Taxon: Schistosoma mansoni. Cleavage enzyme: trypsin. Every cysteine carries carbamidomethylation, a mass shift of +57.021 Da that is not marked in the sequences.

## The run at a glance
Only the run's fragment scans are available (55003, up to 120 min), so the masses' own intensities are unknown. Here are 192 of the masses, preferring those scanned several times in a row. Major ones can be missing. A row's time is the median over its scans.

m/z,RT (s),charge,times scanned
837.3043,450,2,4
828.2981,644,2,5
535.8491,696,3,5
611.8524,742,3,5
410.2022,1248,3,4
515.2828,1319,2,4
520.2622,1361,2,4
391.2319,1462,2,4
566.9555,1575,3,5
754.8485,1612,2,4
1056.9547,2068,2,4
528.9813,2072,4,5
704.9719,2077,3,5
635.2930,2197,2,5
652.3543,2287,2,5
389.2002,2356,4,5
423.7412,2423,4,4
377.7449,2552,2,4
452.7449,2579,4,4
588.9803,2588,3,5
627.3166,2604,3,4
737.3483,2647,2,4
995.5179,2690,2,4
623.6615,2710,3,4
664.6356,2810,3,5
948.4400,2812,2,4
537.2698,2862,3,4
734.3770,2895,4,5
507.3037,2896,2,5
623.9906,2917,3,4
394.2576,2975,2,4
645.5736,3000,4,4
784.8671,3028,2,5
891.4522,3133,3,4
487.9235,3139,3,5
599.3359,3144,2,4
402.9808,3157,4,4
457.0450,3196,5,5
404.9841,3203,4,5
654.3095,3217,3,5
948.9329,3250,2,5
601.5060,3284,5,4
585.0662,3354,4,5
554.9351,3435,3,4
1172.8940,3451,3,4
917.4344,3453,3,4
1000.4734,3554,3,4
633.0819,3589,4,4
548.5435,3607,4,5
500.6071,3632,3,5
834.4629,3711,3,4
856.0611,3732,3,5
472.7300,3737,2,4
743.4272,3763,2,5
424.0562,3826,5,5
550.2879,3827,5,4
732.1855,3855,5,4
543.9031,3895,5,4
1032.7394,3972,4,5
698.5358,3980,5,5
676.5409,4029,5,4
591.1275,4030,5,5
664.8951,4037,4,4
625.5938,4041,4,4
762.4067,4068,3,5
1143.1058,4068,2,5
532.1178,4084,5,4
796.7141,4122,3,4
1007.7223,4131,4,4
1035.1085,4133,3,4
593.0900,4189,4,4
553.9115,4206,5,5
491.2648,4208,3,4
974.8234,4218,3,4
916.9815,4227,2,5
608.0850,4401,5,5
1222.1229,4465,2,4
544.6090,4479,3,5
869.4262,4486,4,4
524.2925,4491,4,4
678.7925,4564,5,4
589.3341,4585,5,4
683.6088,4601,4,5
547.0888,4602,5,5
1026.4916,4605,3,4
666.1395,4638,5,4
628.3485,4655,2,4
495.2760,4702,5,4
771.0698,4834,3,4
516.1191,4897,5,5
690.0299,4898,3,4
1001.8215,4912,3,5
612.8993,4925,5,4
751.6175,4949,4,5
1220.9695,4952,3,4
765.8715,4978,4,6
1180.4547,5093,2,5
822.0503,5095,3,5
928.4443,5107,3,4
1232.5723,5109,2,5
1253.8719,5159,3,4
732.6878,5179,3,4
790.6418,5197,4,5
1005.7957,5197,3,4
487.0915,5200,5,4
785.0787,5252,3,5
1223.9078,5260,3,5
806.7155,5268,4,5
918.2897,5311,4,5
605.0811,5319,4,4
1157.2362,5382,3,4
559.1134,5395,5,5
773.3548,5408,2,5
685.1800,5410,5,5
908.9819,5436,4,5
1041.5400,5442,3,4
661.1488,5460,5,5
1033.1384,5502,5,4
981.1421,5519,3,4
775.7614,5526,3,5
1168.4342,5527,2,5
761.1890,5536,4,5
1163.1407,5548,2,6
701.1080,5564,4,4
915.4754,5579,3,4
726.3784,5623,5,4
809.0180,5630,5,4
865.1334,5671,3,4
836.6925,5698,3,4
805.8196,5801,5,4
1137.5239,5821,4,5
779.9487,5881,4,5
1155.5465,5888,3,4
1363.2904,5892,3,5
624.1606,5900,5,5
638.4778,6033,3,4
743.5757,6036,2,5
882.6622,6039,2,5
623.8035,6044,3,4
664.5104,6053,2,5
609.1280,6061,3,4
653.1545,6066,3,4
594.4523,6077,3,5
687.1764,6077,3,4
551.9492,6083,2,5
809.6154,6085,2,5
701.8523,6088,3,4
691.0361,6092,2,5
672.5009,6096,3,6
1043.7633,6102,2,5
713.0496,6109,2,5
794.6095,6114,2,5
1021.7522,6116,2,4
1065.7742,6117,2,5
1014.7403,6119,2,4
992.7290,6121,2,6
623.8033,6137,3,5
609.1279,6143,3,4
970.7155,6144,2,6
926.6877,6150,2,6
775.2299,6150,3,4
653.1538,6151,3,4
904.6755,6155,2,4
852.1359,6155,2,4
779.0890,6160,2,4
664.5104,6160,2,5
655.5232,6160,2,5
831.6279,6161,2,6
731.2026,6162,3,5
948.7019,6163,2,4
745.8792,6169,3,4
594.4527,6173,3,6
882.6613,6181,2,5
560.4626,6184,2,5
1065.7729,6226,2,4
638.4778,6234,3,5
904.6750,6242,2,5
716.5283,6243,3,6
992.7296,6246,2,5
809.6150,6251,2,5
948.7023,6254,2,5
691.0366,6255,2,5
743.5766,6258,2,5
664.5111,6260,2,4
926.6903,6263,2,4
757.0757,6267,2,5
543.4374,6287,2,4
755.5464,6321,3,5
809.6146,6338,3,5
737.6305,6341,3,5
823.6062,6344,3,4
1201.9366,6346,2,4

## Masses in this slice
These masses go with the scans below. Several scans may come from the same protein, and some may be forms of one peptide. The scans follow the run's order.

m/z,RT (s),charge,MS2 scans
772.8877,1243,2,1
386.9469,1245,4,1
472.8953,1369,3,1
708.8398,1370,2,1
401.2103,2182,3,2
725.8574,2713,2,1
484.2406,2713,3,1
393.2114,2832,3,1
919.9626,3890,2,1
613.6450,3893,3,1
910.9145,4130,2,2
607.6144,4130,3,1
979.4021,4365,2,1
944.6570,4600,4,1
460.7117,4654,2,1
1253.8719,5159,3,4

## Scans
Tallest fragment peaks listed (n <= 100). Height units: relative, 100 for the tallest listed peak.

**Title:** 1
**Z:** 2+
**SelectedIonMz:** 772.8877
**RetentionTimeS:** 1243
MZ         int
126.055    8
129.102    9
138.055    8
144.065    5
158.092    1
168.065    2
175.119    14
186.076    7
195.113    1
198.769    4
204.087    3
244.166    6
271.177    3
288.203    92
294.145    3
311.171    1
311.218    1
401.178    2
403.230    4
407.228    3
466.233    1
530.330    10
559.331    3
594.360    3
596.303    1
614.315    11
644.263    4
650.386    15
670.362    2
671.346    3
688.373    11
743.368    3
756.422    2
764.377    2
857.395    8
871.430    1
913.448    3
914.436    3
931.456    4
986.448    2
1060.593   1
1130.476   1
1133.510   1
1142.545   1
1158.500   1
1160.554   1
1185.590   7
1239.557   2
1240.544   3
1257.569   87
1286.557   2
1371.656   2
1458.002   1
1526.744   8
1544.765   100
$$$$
Fragment ions:
175.119	y1 +R
288.203	y2 +L
403.230	y3 +D
559.331	y4 +R
688.373	y5 +E
931.456	y7 +QD
466.233	y7(2+)
614.315	b5
857.395	b7 +QD
986.448	b8 +E
1142.545	b9 +R
1257.569	b10 +D
158.092	y1-NH3
271.177	y2-NH3
670.362	y5-H2O
671.346	y5-NH3
913.448	y7-H2O
914.436	y7-NH3
1158.500	y9-NH3
1286.557	y10-NH3
596.303	b5-H2O
1239.557	b10-H2O
1240.544	b10-NH3
764.377	precursor-NH3(2+)
1544.765	precursor
401.178	int. DER
Interpretation: KLQEDQDERDLR (99%)
Source protein: 20 kDa calcium-binding protein (SM20, P15845)

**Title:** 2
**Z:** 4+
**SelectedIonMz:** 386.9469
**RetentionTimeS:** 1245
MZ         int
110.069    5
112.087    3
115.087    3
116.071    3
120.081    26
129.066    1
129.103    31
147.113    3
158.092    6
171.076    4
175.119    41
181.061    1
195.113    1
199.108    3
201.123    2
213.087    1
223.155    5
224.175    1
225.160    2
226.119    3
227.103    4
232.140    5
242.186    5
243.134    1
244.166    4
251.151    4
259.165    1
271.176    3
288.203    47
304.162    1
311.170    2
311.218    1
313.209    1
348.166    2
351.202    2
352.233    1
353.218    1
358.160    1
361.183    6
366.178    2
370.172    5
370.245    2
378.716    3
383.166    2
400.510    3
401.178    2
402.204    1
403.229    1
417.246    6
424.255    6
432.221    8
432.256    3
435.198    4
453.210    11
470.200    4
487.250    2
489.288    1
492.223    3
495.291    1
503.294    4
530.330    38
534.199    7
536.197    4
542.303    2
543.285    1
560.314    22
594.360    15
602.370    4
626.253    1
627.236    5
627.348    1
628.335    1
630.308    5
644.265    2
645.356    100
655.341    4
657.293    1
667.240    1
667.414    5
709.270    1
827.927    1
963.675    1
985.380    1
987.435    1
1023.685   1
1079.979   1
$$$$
The same neutral mass as scan 1, in a different charge state and at about the same time. The peaks in common include that scan's y1, y2 and y3.
Fragment ions:
175.119	y1 +R
288.203	y2 +L
403.229	y3 +D
402.204	y6(2+) +DER
435.198	y10(3+)
242.186	b2 +KL
370.245	b3 +Q
158.092	y1-NH3
271.176	y2-NH3
542.303	y4-NH3
224.175	b2-H2O
225.160	b2-NH3
352.233	b3-H2O
353.218	b3-NH3
383.166	int. DER-H2O
401.178	int. DER
112.087	imm. R-NH3
Interpretation: KLQEDQDERDLR (99%)
Source protein: 20 kDa calcium-binding protein (SM20, P15845)

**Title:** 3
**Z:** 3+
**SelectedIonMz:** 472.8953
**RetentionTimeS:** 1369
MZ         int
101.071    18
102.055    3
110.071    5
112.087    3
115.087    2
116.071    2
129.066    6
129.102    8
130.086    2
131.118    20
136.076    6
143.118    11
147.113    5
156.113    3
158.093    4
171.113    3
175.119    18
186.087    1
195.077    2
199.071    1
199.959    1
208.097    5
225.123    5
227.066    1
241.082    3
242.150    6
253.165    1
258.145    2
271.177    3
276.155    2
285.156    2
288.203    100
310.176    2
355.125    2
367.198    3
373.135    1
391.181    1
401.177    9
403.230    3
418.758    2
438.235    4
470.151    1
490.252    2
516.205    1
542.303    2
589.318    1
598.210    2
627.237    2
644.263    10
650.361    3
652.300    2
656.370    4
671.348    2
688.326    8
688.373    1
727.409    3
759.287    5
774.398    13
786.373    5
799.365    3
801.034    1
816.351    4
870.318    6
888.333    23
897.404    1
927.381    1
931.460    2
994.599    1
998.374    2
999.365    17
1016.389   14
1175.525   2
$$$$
Compared with scan 2, the neutral mass is about 128.09 Da lighter. Recurring here: that scan's y1, y2 and y3. Shifted by that mass: scan 2's b3 to 242.150 (b2 here).
Fragment ions:
175.119	y1 +R
288.203	y2 +L
403.230	y3 +D
688.373	y5 +ER
931.460	y7 +QD
1175.525	y9 +ED
652.300	y10(2+) +Q
242.150	b2 +LQ
158.093	y1-NH3
271.177	y2-NH3
542.303	y4-NH3
671.348	y5-NH3
786.373	y6-NH3
225.123	b2-NH3
355.125	int. QED-H2O
373.135	int. QED
401.177	int. DER
516.205	int. DERD
101.071	imm. Q
102.055	imm. E
112.087	imm. R-NH3
Interpretation: LQEDQDERDLR (99%)
Source protein: 20 kDa calcium-binding protein (SM20, P15845)

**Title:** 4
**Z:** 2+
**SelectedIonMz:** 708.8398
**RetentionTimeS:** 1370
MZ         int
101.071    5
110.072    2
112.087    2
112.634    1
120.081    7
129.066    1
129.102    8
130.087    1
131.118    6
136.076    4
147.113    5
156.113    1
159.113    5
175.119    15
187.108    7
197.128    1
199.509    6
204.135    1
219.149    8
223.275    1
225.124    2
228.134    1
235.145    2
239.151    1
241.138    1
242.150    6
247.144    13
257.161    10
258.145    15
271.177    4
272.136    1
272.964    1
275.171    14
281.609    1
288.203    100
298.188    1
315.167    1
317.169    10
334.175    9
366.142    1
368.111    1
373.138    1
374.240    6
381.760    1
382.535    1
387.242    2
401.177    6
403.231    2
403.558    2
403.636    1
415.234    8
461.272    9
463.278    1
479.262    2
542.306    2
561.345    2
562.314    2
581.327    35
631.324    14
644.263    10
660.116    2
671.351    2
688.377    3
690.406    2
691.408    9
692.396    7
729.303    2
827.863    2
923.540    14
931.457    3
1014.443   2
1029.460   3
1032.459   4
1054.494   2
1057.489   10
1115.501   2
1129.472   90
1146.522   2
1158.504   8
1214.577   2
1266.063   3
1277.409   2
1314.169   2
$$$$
The same neutral mass as scan 3, at another charge and at about the same time. The peaks in common include that scan's b2, y1, y2, y3, y5 and y7.
Fragment ions:
175.119	y1 +R
288.203	y2 +L
403.231	y3 +D
688.377	y5 +ER
931.457	y7 +QD
242.150	b2 +LQ
729.303	b6
1014.443	b8 +ER
1129.472	b9 +D
271.177	y2-NH3
542.306	y4-NH3
671.351	y5-NH3
1029.460	y8-NH3
1158.504	y9-NH3
225.124	b2-NH3
272.136	int. RD
373.138	int. QED
401.177	int. DER
101.071	imm. Q
112.087	imm. R-NH3
Interpretation: LQEDQDERDLR (99%)
Source protein: 20 kDa calcium-binding protein (SM20, P15845)

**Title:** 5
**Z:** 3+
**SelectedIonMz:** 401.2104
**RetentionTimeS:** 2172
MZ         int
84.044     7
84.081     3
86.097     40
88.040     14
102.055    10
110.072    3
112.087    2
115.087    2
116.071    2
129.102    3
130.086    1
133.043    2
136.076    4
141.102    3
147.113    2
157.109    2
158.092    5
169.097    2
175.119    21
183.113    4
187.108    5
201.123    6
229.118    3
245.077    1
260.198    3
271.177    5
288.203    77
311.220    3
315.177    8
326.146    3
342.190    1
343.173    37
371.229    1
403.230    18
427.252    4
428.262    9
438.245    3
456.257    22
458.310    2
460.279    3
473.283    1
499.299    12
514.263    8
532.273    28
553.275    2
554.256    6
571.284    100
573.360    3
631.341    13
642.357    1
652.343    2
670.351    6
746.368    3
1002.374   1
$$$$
Fragment ions:
175.119	y1 +R
288.203	y2 +L
403.230	y3 +D
532.273	y4 +E
631.341	y5 +V
746.368	y6 +D
343.173	b3 +RGE
456.257	b4 +I
571.284	b5 +D
670.351	b6 +V
157.109	y1-H2O
158.092	y1-NH3
271.177	y2-NH3
514.263	y4-H2O
326.146	b3-NH3
438.245	b4-H2O
553.275	b5-H2O
554.256	b5-NH3
652.343	b6-H2O
315.177	a3
428.262	a4
642.357	a6
201.123	int. ID-CO
229.118	int. ID
245.077	int. ED
84.044	imm. E-H2O
86.097	imm. L/I
88.040	imm. D
102.055	imm. E
112.087	imm. R-NH3
Interpretation: RGEIDVEDLR (99%)
Source protein: 20 kDa calcium-binding protein (SM20, P15845)

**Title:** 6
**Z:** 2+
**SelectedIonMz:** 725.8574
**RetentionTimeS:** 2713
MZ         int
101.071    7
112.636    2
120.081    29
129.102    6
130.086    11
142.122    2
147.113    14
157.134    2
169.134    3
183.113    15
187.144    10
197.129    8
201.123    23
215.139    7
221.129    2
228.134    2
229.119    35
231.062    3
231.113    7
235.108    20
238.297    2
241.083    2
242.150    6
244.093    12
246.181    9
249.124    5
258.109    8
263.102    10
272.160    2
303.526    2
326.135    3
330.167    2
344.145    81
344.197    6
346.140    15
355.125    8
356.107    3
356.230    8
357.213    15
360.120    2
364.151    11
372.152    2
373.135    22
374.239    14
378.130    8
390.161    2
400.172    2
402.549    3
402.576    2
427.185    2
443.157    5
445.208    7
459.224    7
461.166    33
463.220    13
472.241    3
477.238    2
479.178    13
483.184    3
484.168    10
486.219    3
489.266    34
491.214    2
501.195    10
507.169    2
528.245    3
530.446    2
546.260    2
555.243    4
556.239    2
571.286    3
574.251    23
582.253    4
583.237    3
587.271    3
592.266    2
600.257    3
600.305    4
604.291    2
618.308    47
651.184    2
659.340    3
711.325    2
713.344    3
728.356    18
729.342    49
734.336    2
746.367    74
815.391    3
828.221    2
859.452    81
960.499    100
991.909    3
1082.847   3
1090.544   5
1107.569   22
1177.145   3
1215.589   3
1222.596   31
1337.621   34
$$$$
Fragment ions:
147.113	y1 +K
246.181	y2 +V
374.239	y3 +Q
489.266	y4 +D
618.308	y5 +E
746.367	y6 +Q
859.452	y7 +I
960.499	y8 +T
1107.569	y9 +F
1222.596	y10 +D
1337.621	y11 +D
229.119	b2 +ID
344.145	b3 +D
491.214	b4 +F
592.266	b5 +T
129.102	y1-H2O
130.086	y1-NH3
356.230	y3-H2O
357.213	y3-NH3
472.241	y4-NH3
600.305	y5-H2O
728.356	y6-H2O
729.342	y6-NH3
1090.544	y9-NH3
326.135	b3-H2O
574.251	b5-H2O
815.391	b7-H2O
201.123	a2
463.220	a4
187.144	int. TI-CO
197.129	int. TI-H2O
215.139	int. TI
221.129	int. FT-CO
228.134	int. QV
231.062	int. DD
231.113	int. FT-H2O
235.108	int. DF-CO
242.150	int. IQ
244.093	int. DQ
249.124	int. FT
258.109	int. QE
263.102	int. DF
346.140	int. DFT-H2O
355.125	int. QED-H2O
364.151	int. DFT
373.135	int. QED
378.130	int. DDF
477.238	int. DFTI
479.178	int. DDFT
486.219	int. IQED
501.195	int. QEDQ
101.071	imm. Q
120.081	imm. F
Interpretation: IDDFTIQEDQVK (99%)
Source protein: 20 kDa calcium-binding protein (SM20, P15845)

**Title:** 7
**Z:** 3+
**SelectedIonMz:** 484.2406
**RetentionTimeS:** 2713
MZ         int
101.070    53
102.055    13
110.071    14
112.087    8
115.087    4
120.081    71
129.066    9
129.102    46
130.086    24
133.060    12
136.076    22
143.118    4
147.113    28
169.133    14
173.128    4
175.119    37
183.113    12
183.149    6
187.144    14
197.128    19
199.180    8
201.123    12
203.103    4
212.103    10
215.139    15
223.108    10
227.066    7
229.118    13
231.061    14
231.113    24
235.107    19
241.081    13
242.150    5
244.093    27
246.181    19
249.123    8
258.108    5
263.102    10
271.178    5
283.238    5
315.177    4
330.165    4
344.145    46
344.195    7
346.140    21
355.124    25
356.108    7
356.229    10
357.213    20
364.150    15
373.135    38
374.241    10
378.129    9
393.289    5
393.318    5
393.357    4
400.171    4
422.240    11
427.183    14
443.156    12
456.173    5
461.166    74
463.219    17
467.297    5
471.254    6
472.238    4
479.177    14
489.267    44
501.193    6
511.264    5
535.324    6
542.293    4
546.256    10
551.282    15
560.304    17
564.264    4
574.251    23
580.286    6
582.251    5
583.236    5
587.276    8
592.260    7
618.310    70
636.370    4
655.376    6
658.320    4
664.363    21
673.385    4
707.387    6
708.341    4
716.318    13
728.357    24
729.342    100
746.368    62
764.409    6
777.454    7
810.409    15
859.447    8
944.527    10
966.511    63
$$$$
Same neutral mass as scan 6, in a different charge state and at about the same time. The peaks in common include that scan's b5, y1, y2, y3, y4, y5, y6 and y7.
Fragment ions:
147.113	y1 +K
246.181	y2 +V
374.241	y3 +Q
489.267	y4 +D
618.310	y5 +E
746.368	y6 +Q
859.447	y7 +I
229.118	b2 +ID
344.145	b3 +D
592.260	b5 +FT
129.102	y1-H2O
130.086	y1-NH3
356.229	y3-H2O
357.213	y3-NH3
471.254	y4-H2O
472.238	y4-NH3
728.357	y6-H2O
729.342	y6-NH3
574.251	b5-H2O
201.123	a2
564.264	a5
346.140	int. DFT-H2O
355.124	int. QED-H2O
364.150	int. DFT
373.135	int. QED
378.129	int. DDF
479.177	int. DDFT
501.193	int. QEDQ
101.070	imm. Q
102.055	imm. E
120.081	imm. F
Interpretation: IDDFTIQEDQVK (99%)
Source protein: 20 kDa calcium-binding protein (SM20, P15845)

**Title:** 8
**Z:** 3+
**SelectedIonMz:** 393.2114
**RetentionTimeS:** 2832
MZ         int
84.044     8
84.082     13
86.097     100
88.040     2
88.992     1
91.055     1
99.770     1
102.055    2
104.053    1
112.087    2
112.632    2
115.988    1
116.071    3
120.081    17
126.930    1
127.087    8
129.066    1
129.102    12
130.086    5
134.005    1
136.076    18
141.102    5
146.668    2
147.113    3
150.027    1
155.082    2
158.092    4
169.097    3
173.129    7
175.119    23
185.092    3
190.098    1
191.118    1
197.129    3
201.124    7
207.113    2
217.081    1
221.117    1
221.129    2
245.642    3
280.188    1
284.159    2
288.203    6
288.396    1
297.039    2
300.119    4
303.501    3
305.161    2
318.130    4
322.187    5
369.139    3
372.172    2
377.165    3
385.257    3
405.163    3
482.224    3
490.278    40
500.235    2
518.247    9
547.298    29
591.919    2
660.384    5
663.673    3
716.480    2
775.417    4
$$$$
Fragment ions:
175.119	y1 +R
322.187	y2 +F
490.278	y4 +PA
245.642	y4(2+)
547.298	y5 +G
660.384	y6 +L
775.417	y7 +D
201.124	b2 +IS
518.247	b5 +TTD
158.092	y1-NH3
305.161	y2-NH3
284.159	b3-H2O
500.235	b5-H2O
173.129	a2
127.087	int. GP-CO
141.102	int. PA-CO
155.082	int. GP
169.097	int. PA
217.081	int. TD
300.119	int. TTD-H2O
318.130	int. TTD
405.163	int. STTD
86.097	imm. L/I
88.040	imm. D
112.087	imm. R-NH3
120.081	imm. F
Interpretation: ISTTDLGPAFR (99%)
Source protein: 20 kDa calcium-binding protein (SM20, P15845)

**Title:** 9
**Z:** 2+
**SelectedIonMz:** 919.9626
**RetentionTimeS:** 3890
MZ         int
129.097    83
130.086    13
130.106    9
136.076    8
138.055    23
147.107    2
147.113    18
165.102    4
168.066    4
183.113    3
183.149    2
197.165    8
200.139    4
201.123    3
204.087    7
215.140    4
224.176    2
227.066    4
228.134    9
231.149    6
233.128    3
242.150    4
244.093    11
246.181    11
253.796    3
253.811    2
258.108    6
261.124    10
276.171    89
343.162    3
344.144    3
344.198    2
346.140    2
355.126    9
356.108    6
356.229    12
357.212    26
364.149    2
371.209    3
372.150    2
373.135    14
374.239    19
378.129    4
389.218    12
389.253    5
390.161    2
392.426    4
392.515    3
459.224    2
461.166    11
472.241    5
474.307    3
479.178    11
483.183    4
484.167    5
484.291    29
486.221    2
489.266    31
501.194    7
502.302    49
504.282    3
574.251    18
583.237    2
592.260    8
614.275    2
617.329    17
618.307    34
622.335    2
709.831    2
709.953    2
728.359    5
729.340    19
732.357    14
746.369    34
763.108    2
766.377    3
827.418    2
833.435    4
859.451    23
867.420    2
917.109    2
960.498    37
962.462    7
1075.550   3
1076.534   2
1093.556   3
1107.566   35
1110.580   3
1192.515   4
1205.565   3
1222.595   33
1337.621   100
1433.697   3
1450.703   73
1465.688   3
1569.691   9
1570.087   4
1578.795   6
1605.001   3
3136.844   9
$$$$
Compared with scan 6, this peptide measures about 388.21 Da heavier. Shared peaks include that scan's y4, y5, y6, y7, y8, y9, y10 and y11. Moved by the same mass: scan 6's b2 to 617.329 (b5 here), b3 to 732.357 (b6 here).
Fragment ions:
147.113	y1 +K
246.181	y2 +V
374.239	y3 +Q
489.266	y4 +D
618.307	y5 +E
746.369	y6 +Q
859.451	y7 +I
960.498	y8 +T
1107.566	y9 +F
1222.595	y10 +D
1337.621	y11 +D
1450.703	y12 +I
1578.795	y13 +K
261.124	b2 +(ac)-AF
389.218	b3 +K
502.302	b4 +I
617.329	b5 +D
732.357	b6 +D
1093.556	b9 +FTI
1465.688	b12 +QED
130.086	y1-NH3
356.229	y3-H2O
357.212	y3-NH3
472.241	y4-NH3
728.359	y6-H2O
729.340	y6-NH3
1205.565	y10-NH3
371.209	b3-H2O
484.291	b4-H2O
962.462	b8-H2O
1075.550	b9-H2O
1076.534	b9-NH3
233.128	a2
474.307	a4
200.139	int. QV-CO
215.140	int. TI
228.134	int. QV
242.150	int. IQ
244.093	int. DQ
258.108	int. QE
276.171	int. FK
343.162	int. DQV
344.144	int. IDD
346.140	int. DFT-H2O
355.126	int. QED-H2O
364.149	int. DFT
373.135	int. QED
378.129	int. DDF
389.253	int. FKI
479.178	int. DDFT
486.221	int. IQED
501.194	int. QEDQ
504.282	int. FKID
Interpretation: (ac)-AFKIDDFTIQEDQVK (99%)
Source protein: 20 kDa calcium-binding protein (SM20, P15845)

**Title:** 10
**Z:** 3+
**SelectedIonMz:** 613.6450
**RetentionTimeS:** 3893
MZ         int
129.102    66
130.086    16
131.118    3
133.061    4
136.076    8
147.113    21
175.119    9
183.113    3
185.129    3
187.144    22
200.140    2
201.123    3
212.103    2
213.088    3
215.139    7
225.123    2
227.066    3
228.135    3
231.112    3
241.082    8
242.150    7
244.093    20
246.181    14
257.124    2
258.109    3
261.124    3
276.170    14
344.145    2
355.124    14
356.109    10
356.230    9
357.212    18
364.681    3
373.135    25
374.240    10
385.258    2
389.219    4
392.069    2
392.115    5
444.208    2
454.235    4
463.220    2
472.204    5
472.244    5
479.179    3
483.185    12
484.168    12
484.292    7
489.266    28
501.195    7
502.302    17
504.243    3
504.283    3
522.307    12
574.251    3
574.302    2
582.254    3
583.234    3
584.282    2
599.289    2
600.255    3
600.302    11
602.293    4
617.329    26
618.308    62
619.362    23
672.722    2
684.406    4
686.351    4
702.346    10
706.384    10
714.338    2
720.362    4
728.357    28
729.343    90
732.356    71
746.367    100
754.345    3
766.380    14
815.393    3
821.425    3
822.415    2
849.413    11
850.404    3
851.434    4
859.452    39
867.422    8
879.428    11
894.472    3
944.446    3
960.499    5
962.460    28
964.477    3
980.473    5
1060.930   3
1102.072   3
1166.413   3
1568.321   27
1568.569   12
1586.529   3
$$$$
The same neutral mass as scan 9, at another charge and at about the same time. Shared peaks include that scan's y1, y2, y3, y4, y5, y6, y7 and y8.
Fragment ions:
147.113	y1 +K
246.181	y2 +V
374.240	y3 +Q
489.266	y4 +D
618.308	y5 +E
746.367	y6 +Q
859.452	y7 +I
960.499	y8 +T
261.124	b2 +(ac)-AF
389.219	b3 +K
502.302	b4 +I
617.329	b5 +D
732.356	b6 +D
879.428	b7 +F
980.473	b8 +T
129.102	y1-H2O
130.086	y1-NH3
356.230	y3-H2O
357.212	y3-NH3
472.244	y4-NH3
728.357	y6-H2O
729.343	y6-NH3
364.681	y6-H2O(2+)
484.292	b4-H2O
600.302	b5-NH3
962.460	b8-H2O
851.434	a7
187.144	int. TI-CO
200.140	int. QV-CO
215.139	int. TI
228.135	int. QV
242.150	int. IQ
244.093	int. DQ
258.109	int. QE
276.170	int. FK
344.145	int. IDD
355.124	int. QED-H2O
373.135	int. QED
472.204	int. EDQV
479.179	int. DDFT
501.195	int. QEDQ
504.283	int. FKID
Interpretation: (ac)-AFKIDDFTIQEDQVK (99%)
Source protein: 20 kDa calcium-binding protein (SM20, P15845)

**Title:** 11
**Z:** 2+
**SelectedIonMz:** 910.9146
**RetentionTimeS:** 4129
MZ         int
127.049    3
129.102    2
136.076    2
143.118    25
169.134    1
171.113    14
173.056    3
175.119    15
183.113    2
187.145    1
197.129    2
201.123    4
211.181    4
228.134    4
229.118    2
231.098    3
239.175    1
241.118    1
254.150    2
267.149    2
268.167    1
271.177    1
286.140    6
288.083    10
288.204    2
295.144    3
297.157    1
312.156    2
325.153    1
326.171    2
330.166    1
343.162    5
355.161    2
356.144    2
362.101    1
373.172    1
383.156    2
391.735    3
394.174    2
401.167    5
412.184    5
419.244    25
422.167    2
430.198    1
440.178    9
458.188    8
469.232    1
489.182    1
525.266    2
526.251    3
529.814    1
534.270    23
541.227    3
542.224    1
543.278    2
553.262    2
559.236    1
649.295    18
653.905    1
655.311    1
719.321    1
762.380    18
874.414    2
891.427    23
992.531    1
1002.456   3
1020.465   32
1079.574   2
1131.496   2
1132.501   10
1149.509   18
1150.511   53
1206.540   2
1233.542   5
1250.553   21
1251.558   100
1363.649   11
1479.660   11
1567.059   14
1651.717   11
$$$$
Fragment ions:
175.119	y1 +R
288.204	y2 +I
419.244	y3 +M
534.270	y4 +D
649.295	y5 +D
762.380	y6 +I
891.427	y7 +E
1020.465	y8 +E
1149.509	y9 +E
1250.553	y10 +T
1363.649	y11 +L
171.113	b2 +GL
228.134	b3 +G
343.162	b4 +D
458.188	b5 +D
271.177	y2-NH3
1002.456	y8-H2O
1131.496	y9-H2O
1233.542	y10-NH3
325.153	b4-H2O
440.178	b5-H2O
553.262	b6-H2O
143.118	a2
173.056	int. GD
201.123	int. DL-CO
229.118	int. DL
231.098	int. TE
286.140	int. LGD
288.083	int. GDD
312.156	int. DLT-H2O
330.166	int. DLT
362.101	int. DDM
401.167	int. LGDD
489.182	int. TEEE
Interpretation: GLGDDLTEEEIDDMIR (99%)
Source protein: 20 kDa calcium-binding protein (SM20, P15845)

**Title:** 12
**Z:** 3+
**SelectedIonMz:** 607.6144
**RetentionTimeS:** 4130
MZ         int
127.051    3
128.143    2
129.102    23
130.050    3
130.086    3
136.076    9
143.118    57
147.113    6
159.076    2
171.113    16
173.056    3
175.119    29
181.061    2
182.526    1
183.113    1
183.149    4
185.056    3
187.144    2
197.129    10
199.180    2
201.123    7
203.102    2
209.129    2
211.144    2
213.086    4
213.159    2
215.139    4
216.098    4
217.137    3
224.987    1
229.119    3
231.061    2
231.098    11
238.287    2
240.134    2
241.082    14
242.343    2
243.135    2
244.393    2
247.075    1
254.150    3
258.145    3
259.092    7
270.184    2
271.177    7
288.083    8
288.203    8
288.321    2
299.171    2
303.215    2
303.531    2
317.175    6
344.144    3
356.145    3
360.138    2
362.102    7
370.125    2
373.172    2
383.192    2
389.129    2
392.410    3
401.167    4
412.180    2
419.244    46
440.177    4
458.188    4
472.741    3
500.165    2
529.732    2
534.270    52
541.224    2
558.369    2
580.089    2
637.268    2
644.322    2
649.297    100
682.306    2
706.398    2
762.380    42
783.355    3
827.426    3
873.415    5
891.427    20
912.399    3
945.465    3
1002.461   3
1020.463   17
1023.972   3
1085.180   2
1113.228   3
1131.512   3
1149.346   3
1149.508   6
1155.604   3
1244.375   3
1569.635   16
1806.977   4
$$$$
The same neutral mass as scan 11, in a different charge state and at about the same time. Shared peaks include that scan's y2, y3, y4, y5, y6, y7, y8 and y9.
Fragment ions:
175.119	y1 +R
288.203	y2 +I
419.244	y3 +M
534.270	y4 +D
649.297	y5 +D
762.380	y6 +I
891.427	y7 +E
1020.463	y8 +E
1149.508	y9 +E
171.113	b2 +GL
458.188	b5 +GDD
271.177	y2-NH3
873.415	y7-H2O
1002.461	y8-H2O
440.177	b5-H2O
783.355	b8-H2O
912.399	b9-H2O
143.118	a2
173.056	int. GD
187.144	int. LT-CO
197.129	int. LT-H2O
201.123	int. DL-CO
203.102	int. TE-CO
213.086	int. TE-H2O
215.139	int. LT
229.119	int. DL
231.061	int. DD
231.098	int. TE
241.082	int. EE-H2O
243.135	int. EI
247.075	int. DM
259.092	int. EE
288.083	int. GDD
344.144	int. DDL
360.138	int. TEE
362.102	int. DDM
401.167	int. LGDD
Interpretation: GLGDDLTEEEIDDMIR (99%)
Source protein: 20 kDa calcium-binding protein (SM20, P15845)

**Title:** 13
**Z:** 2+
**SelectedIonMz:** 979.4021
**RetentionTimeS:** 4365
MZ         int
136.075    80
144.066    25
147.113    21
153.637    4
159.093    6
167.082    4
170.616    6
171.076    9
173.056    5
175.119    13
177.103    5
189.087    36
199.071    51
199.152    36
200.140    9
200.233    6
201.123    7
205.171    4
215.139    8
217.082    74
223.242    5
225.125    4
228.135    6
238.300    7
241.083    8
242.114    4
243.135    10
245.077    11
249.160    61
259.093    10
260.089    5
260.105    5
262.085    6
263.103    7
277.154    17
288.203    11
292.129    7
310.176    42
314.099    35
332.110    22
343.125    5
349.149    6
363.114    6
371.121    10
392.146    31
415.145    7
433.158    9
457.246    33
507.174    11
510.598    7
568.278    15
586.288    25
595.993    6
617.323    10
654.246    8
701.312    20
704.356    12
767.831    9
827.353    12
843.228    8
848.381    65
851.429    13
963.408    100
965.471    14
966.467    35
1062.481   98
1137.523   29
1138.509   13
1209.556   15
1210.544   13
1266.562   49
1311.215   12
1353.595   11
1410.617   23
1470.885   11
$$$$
Fragment ions:
147.113	y1 +K
310.176	y2 +Y
457.246	y3 +F
586.288	y4 +E
701.312	y5 +D
848.381	y6 +F
963.408	y7 +D
1062.481	y8 +V
1209.556	y9 +F
1266.562	y10 +G
1353.595	y11 +S
1410.617	y12 +G
217.082	b2 +DT
332.110	b3 +D
433.158	b4 +T
568.278	y4-H2O
199.071	b2-H2O
314.099	b3-H2O
415.145	b4-H2O
189.087	a2
173.056	int. DG
245.077	int. DE
260.089	int. DGS
263.103	int. DF
292.129	int. SGF
349.149	int. GSGF
392.146	int. FDE
507.174	int. DFDE
136.075	imm. Y
Interpretation: DTDTDGSGFVDFDEFYK (99%)
Source protein: 20 kDa calcium-binding protein (SM20, P15845)
Looks chimeric with: YLEEEYIKDLLQNM(ox)GDNFSAEEIR, 3+, precursor 979.12. Ions: y1 175.119, b2 277.154, y2 288.203, y5 617.323, y6 704.356, y7 851.429, y8 965.471, y10 1137.523

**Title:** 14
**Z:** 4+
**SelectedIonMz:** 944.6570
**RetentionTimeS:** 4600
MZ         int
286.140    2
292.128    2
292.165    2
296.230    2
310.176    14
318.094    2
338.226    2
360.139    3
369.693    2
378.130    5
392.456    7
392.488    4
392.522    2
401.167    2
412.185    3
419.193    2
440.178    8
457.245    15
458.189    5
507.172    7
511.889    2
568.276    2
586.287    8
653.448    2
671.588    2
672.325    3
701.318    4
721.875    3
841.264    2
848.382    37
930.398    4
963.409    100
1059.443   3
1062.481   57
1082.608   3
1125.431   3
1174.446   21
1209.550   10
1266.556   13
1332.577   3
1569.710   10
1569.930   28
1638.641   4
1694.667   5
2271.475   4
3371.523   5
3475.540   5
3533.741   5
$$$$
Against scan 13, the neutral mass is about 1817.81 Da heavier. Recurring here: that scan's y3, y4, y5, y6, y7, y8, y9 and y10.
Fragment ions:
310.176	y2 +YK
457.245	y3 +F
586.287	y4 +E
701.318	y5 +D
848.382	y6 +F
963.409	y7 +D
1062.481	y8 +V
1209.550	y9 +F
1266.556	y10 +G
458.189	b5
672.325	b7 +LT
930.398	b9 +EE
1059.443	b10 +E
292.165	y2-H2O
568.276	y4-H2O
440.178	b5-H2O
286.140	int. LGD
292.128	int. SGF
360.139	int. TEE
378.130	int. DFD
401.167	int. LGDD
419.193	int. GFVD
507.172	int. DFDE
Interpretation: GLGDDLTEEEIDDM(ox)IRDTDTDGSGFVDFDEFYK (90%)
Source protein: 20 kDa calcium-binding protein (SM20, P15845)

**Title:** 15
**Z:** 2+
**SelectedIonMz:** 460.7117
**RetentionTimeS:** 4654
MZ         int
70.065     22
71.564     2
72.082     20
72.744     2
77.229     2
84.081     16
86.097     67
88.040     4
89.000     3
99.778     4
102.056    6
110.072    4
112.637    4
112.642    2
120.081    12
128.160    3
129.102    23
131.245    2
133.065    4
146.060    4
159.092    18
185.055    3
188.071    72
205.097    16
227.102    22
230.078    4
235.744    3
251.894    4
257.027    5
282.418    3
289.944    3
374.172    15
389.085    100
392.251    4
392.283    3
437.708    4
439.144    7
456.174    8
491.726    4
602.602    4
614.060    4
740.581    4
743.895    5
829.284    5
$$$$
Fragment ions:
205.097	y1 +W
230.078	b2 +DN
456.174	b4 +PE
439.144	b4-NH3
88.040	a1
374.172	int. PEF
70.065	imm. P
86.097	imm. L/I
102.056	imm. E
120.081	imm. F
159.092	imm. W
Interpretation: DNPEFLW (90%)
Source protein: UPF0538 protein C2orf76 homolog (G4VH08)

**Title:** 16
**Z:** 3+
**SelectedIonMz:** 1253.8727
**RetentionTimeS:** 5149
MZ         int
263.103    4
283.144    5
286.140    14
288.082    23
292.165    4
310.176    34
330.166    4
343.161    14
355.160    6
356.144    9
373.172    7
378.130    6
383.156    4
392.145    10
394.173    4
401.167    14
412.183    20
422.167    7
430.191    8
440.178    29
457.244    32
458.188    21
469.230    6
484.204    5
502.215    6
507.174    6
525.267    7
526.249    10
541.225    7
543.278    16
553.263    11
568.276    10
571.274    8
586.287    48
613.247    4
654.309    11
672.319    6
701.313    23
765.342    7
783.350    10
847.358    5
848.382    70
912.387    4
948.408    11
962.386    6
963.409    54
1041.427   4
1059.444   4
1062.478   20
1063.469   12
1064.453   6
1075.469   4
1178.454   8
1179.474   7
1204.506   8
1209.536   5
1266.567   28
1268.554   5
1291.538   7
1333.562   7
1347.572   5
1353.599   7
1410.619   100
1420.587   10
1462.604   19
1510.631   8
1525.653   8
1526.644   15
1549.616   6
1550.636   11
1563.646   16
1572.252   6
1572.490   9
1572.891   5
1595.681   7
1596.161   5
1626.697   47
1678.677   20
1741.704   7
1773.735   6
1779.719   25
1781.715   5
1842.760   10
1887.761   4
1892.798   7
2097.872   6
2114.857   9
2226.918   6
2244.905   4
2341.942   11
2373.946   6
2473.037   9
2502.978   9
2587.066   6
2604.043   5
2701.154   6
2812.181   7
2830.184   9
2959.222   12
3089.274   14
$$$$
Relative to scan 14, this peptide measures about 16.00 Da lighter. Recurring here: scan 14's y3, y4, y5, y6, y7, y8, y9 and y10.
Fragment ions:
310.176	y2 +YK
457.244	y3 +F
586.287	y4 +E
701.313	y5 +D
848.382	y6 +F
963.409	y7 +D
1062.478	y8 +V
1209.536	y9 +F
1266.567	y10 +G
1353.599	y11 +S
1410.619	y12 +G
1525.653	y13 +D
1626.697	y14 +T
1842.760	y16 +TD
2473.037	y21
2701.154	y23 +ID
2830.184	y24 +E
2959.222	y25 +E
343.161	b4
458.188	b5 +D
571.274	b6 +L
672.319	b7 +T
1059.444	b10 +EEE
292.165	y2-H2O
568.276	y4-H2O
2812.181	y24-H2O
440.178	b5-H2O
553.263	b6-H2O
654.309	b7-H2O
783.350	b8-H2O
912.387	b9-H2O
1041.427	b10-H2O
430.191	a5
543.278	a6
263.103	int. DF
286.140	int. LGD
288.082	int. GDD
330.166	int. DLT
378.130	int. DFD
392.145	int. FDE
401.167	int. LGDD
507.174	int. DFDE
Interpretation: GLGDDLTEEEIDDMIRDTDTDGSGFVDFDEFYK (99%)
Source protein: 20 kDa calcium-binding protein (SM20, P15845)

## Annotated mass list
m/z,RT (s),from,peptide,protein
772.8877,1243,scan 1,KLQEDQDERDLR,SM20
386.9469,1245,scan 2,KLQEDQDERDLR,SM20
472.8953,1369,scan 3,LQEDQDERDLR,SM20
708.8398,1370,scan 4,LQEDQDERDLR,SM20
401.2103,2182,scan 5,RGEIDVEDLR,SM20
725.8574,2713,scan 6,IDDFTIQEDQVK,SM20
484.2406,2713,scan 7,IDDFTIQEDQVK,SM20
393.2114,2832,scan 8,ISTTDLGPAFR,SM20
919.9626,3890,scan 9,(ac)-AFKIDDFTIQEDQVK,SM20
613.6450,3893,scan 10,(ac)-AFKIDDFTIQEDQVK,SM20
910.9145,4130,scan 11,GLGDDLTEEEIDDMIR,SM20
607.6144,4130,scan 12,GLGDDLTEEEIDDMIR,SM20
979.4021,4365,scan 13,DTDTDGSGFVDFDEFYK,SM20
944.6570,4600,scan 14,GLGDDLTEEEIDDM(ox)IRDTDTDGSGFVDFDEFYK,SM20
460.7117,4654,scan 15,DNPEFLW,UPF0538 protein C2orf76 homolog (G4VH08)
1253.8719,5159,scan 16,GLGDDLTEEEIDDMIRDTDTDGSGFVDFDEFYK,SM20

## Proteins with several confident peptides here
- Scans 1, 2, 3, 4, 5, 6, 7, 8, 9, 10, 11, 12, 13, 14 and 16: 9 peptides of 20 kDa calcium-binding protein (SM20, P15845). These scans cover residues 2-16, 33-43, 81-92, 103-112 and 117-149 of its 154 residues.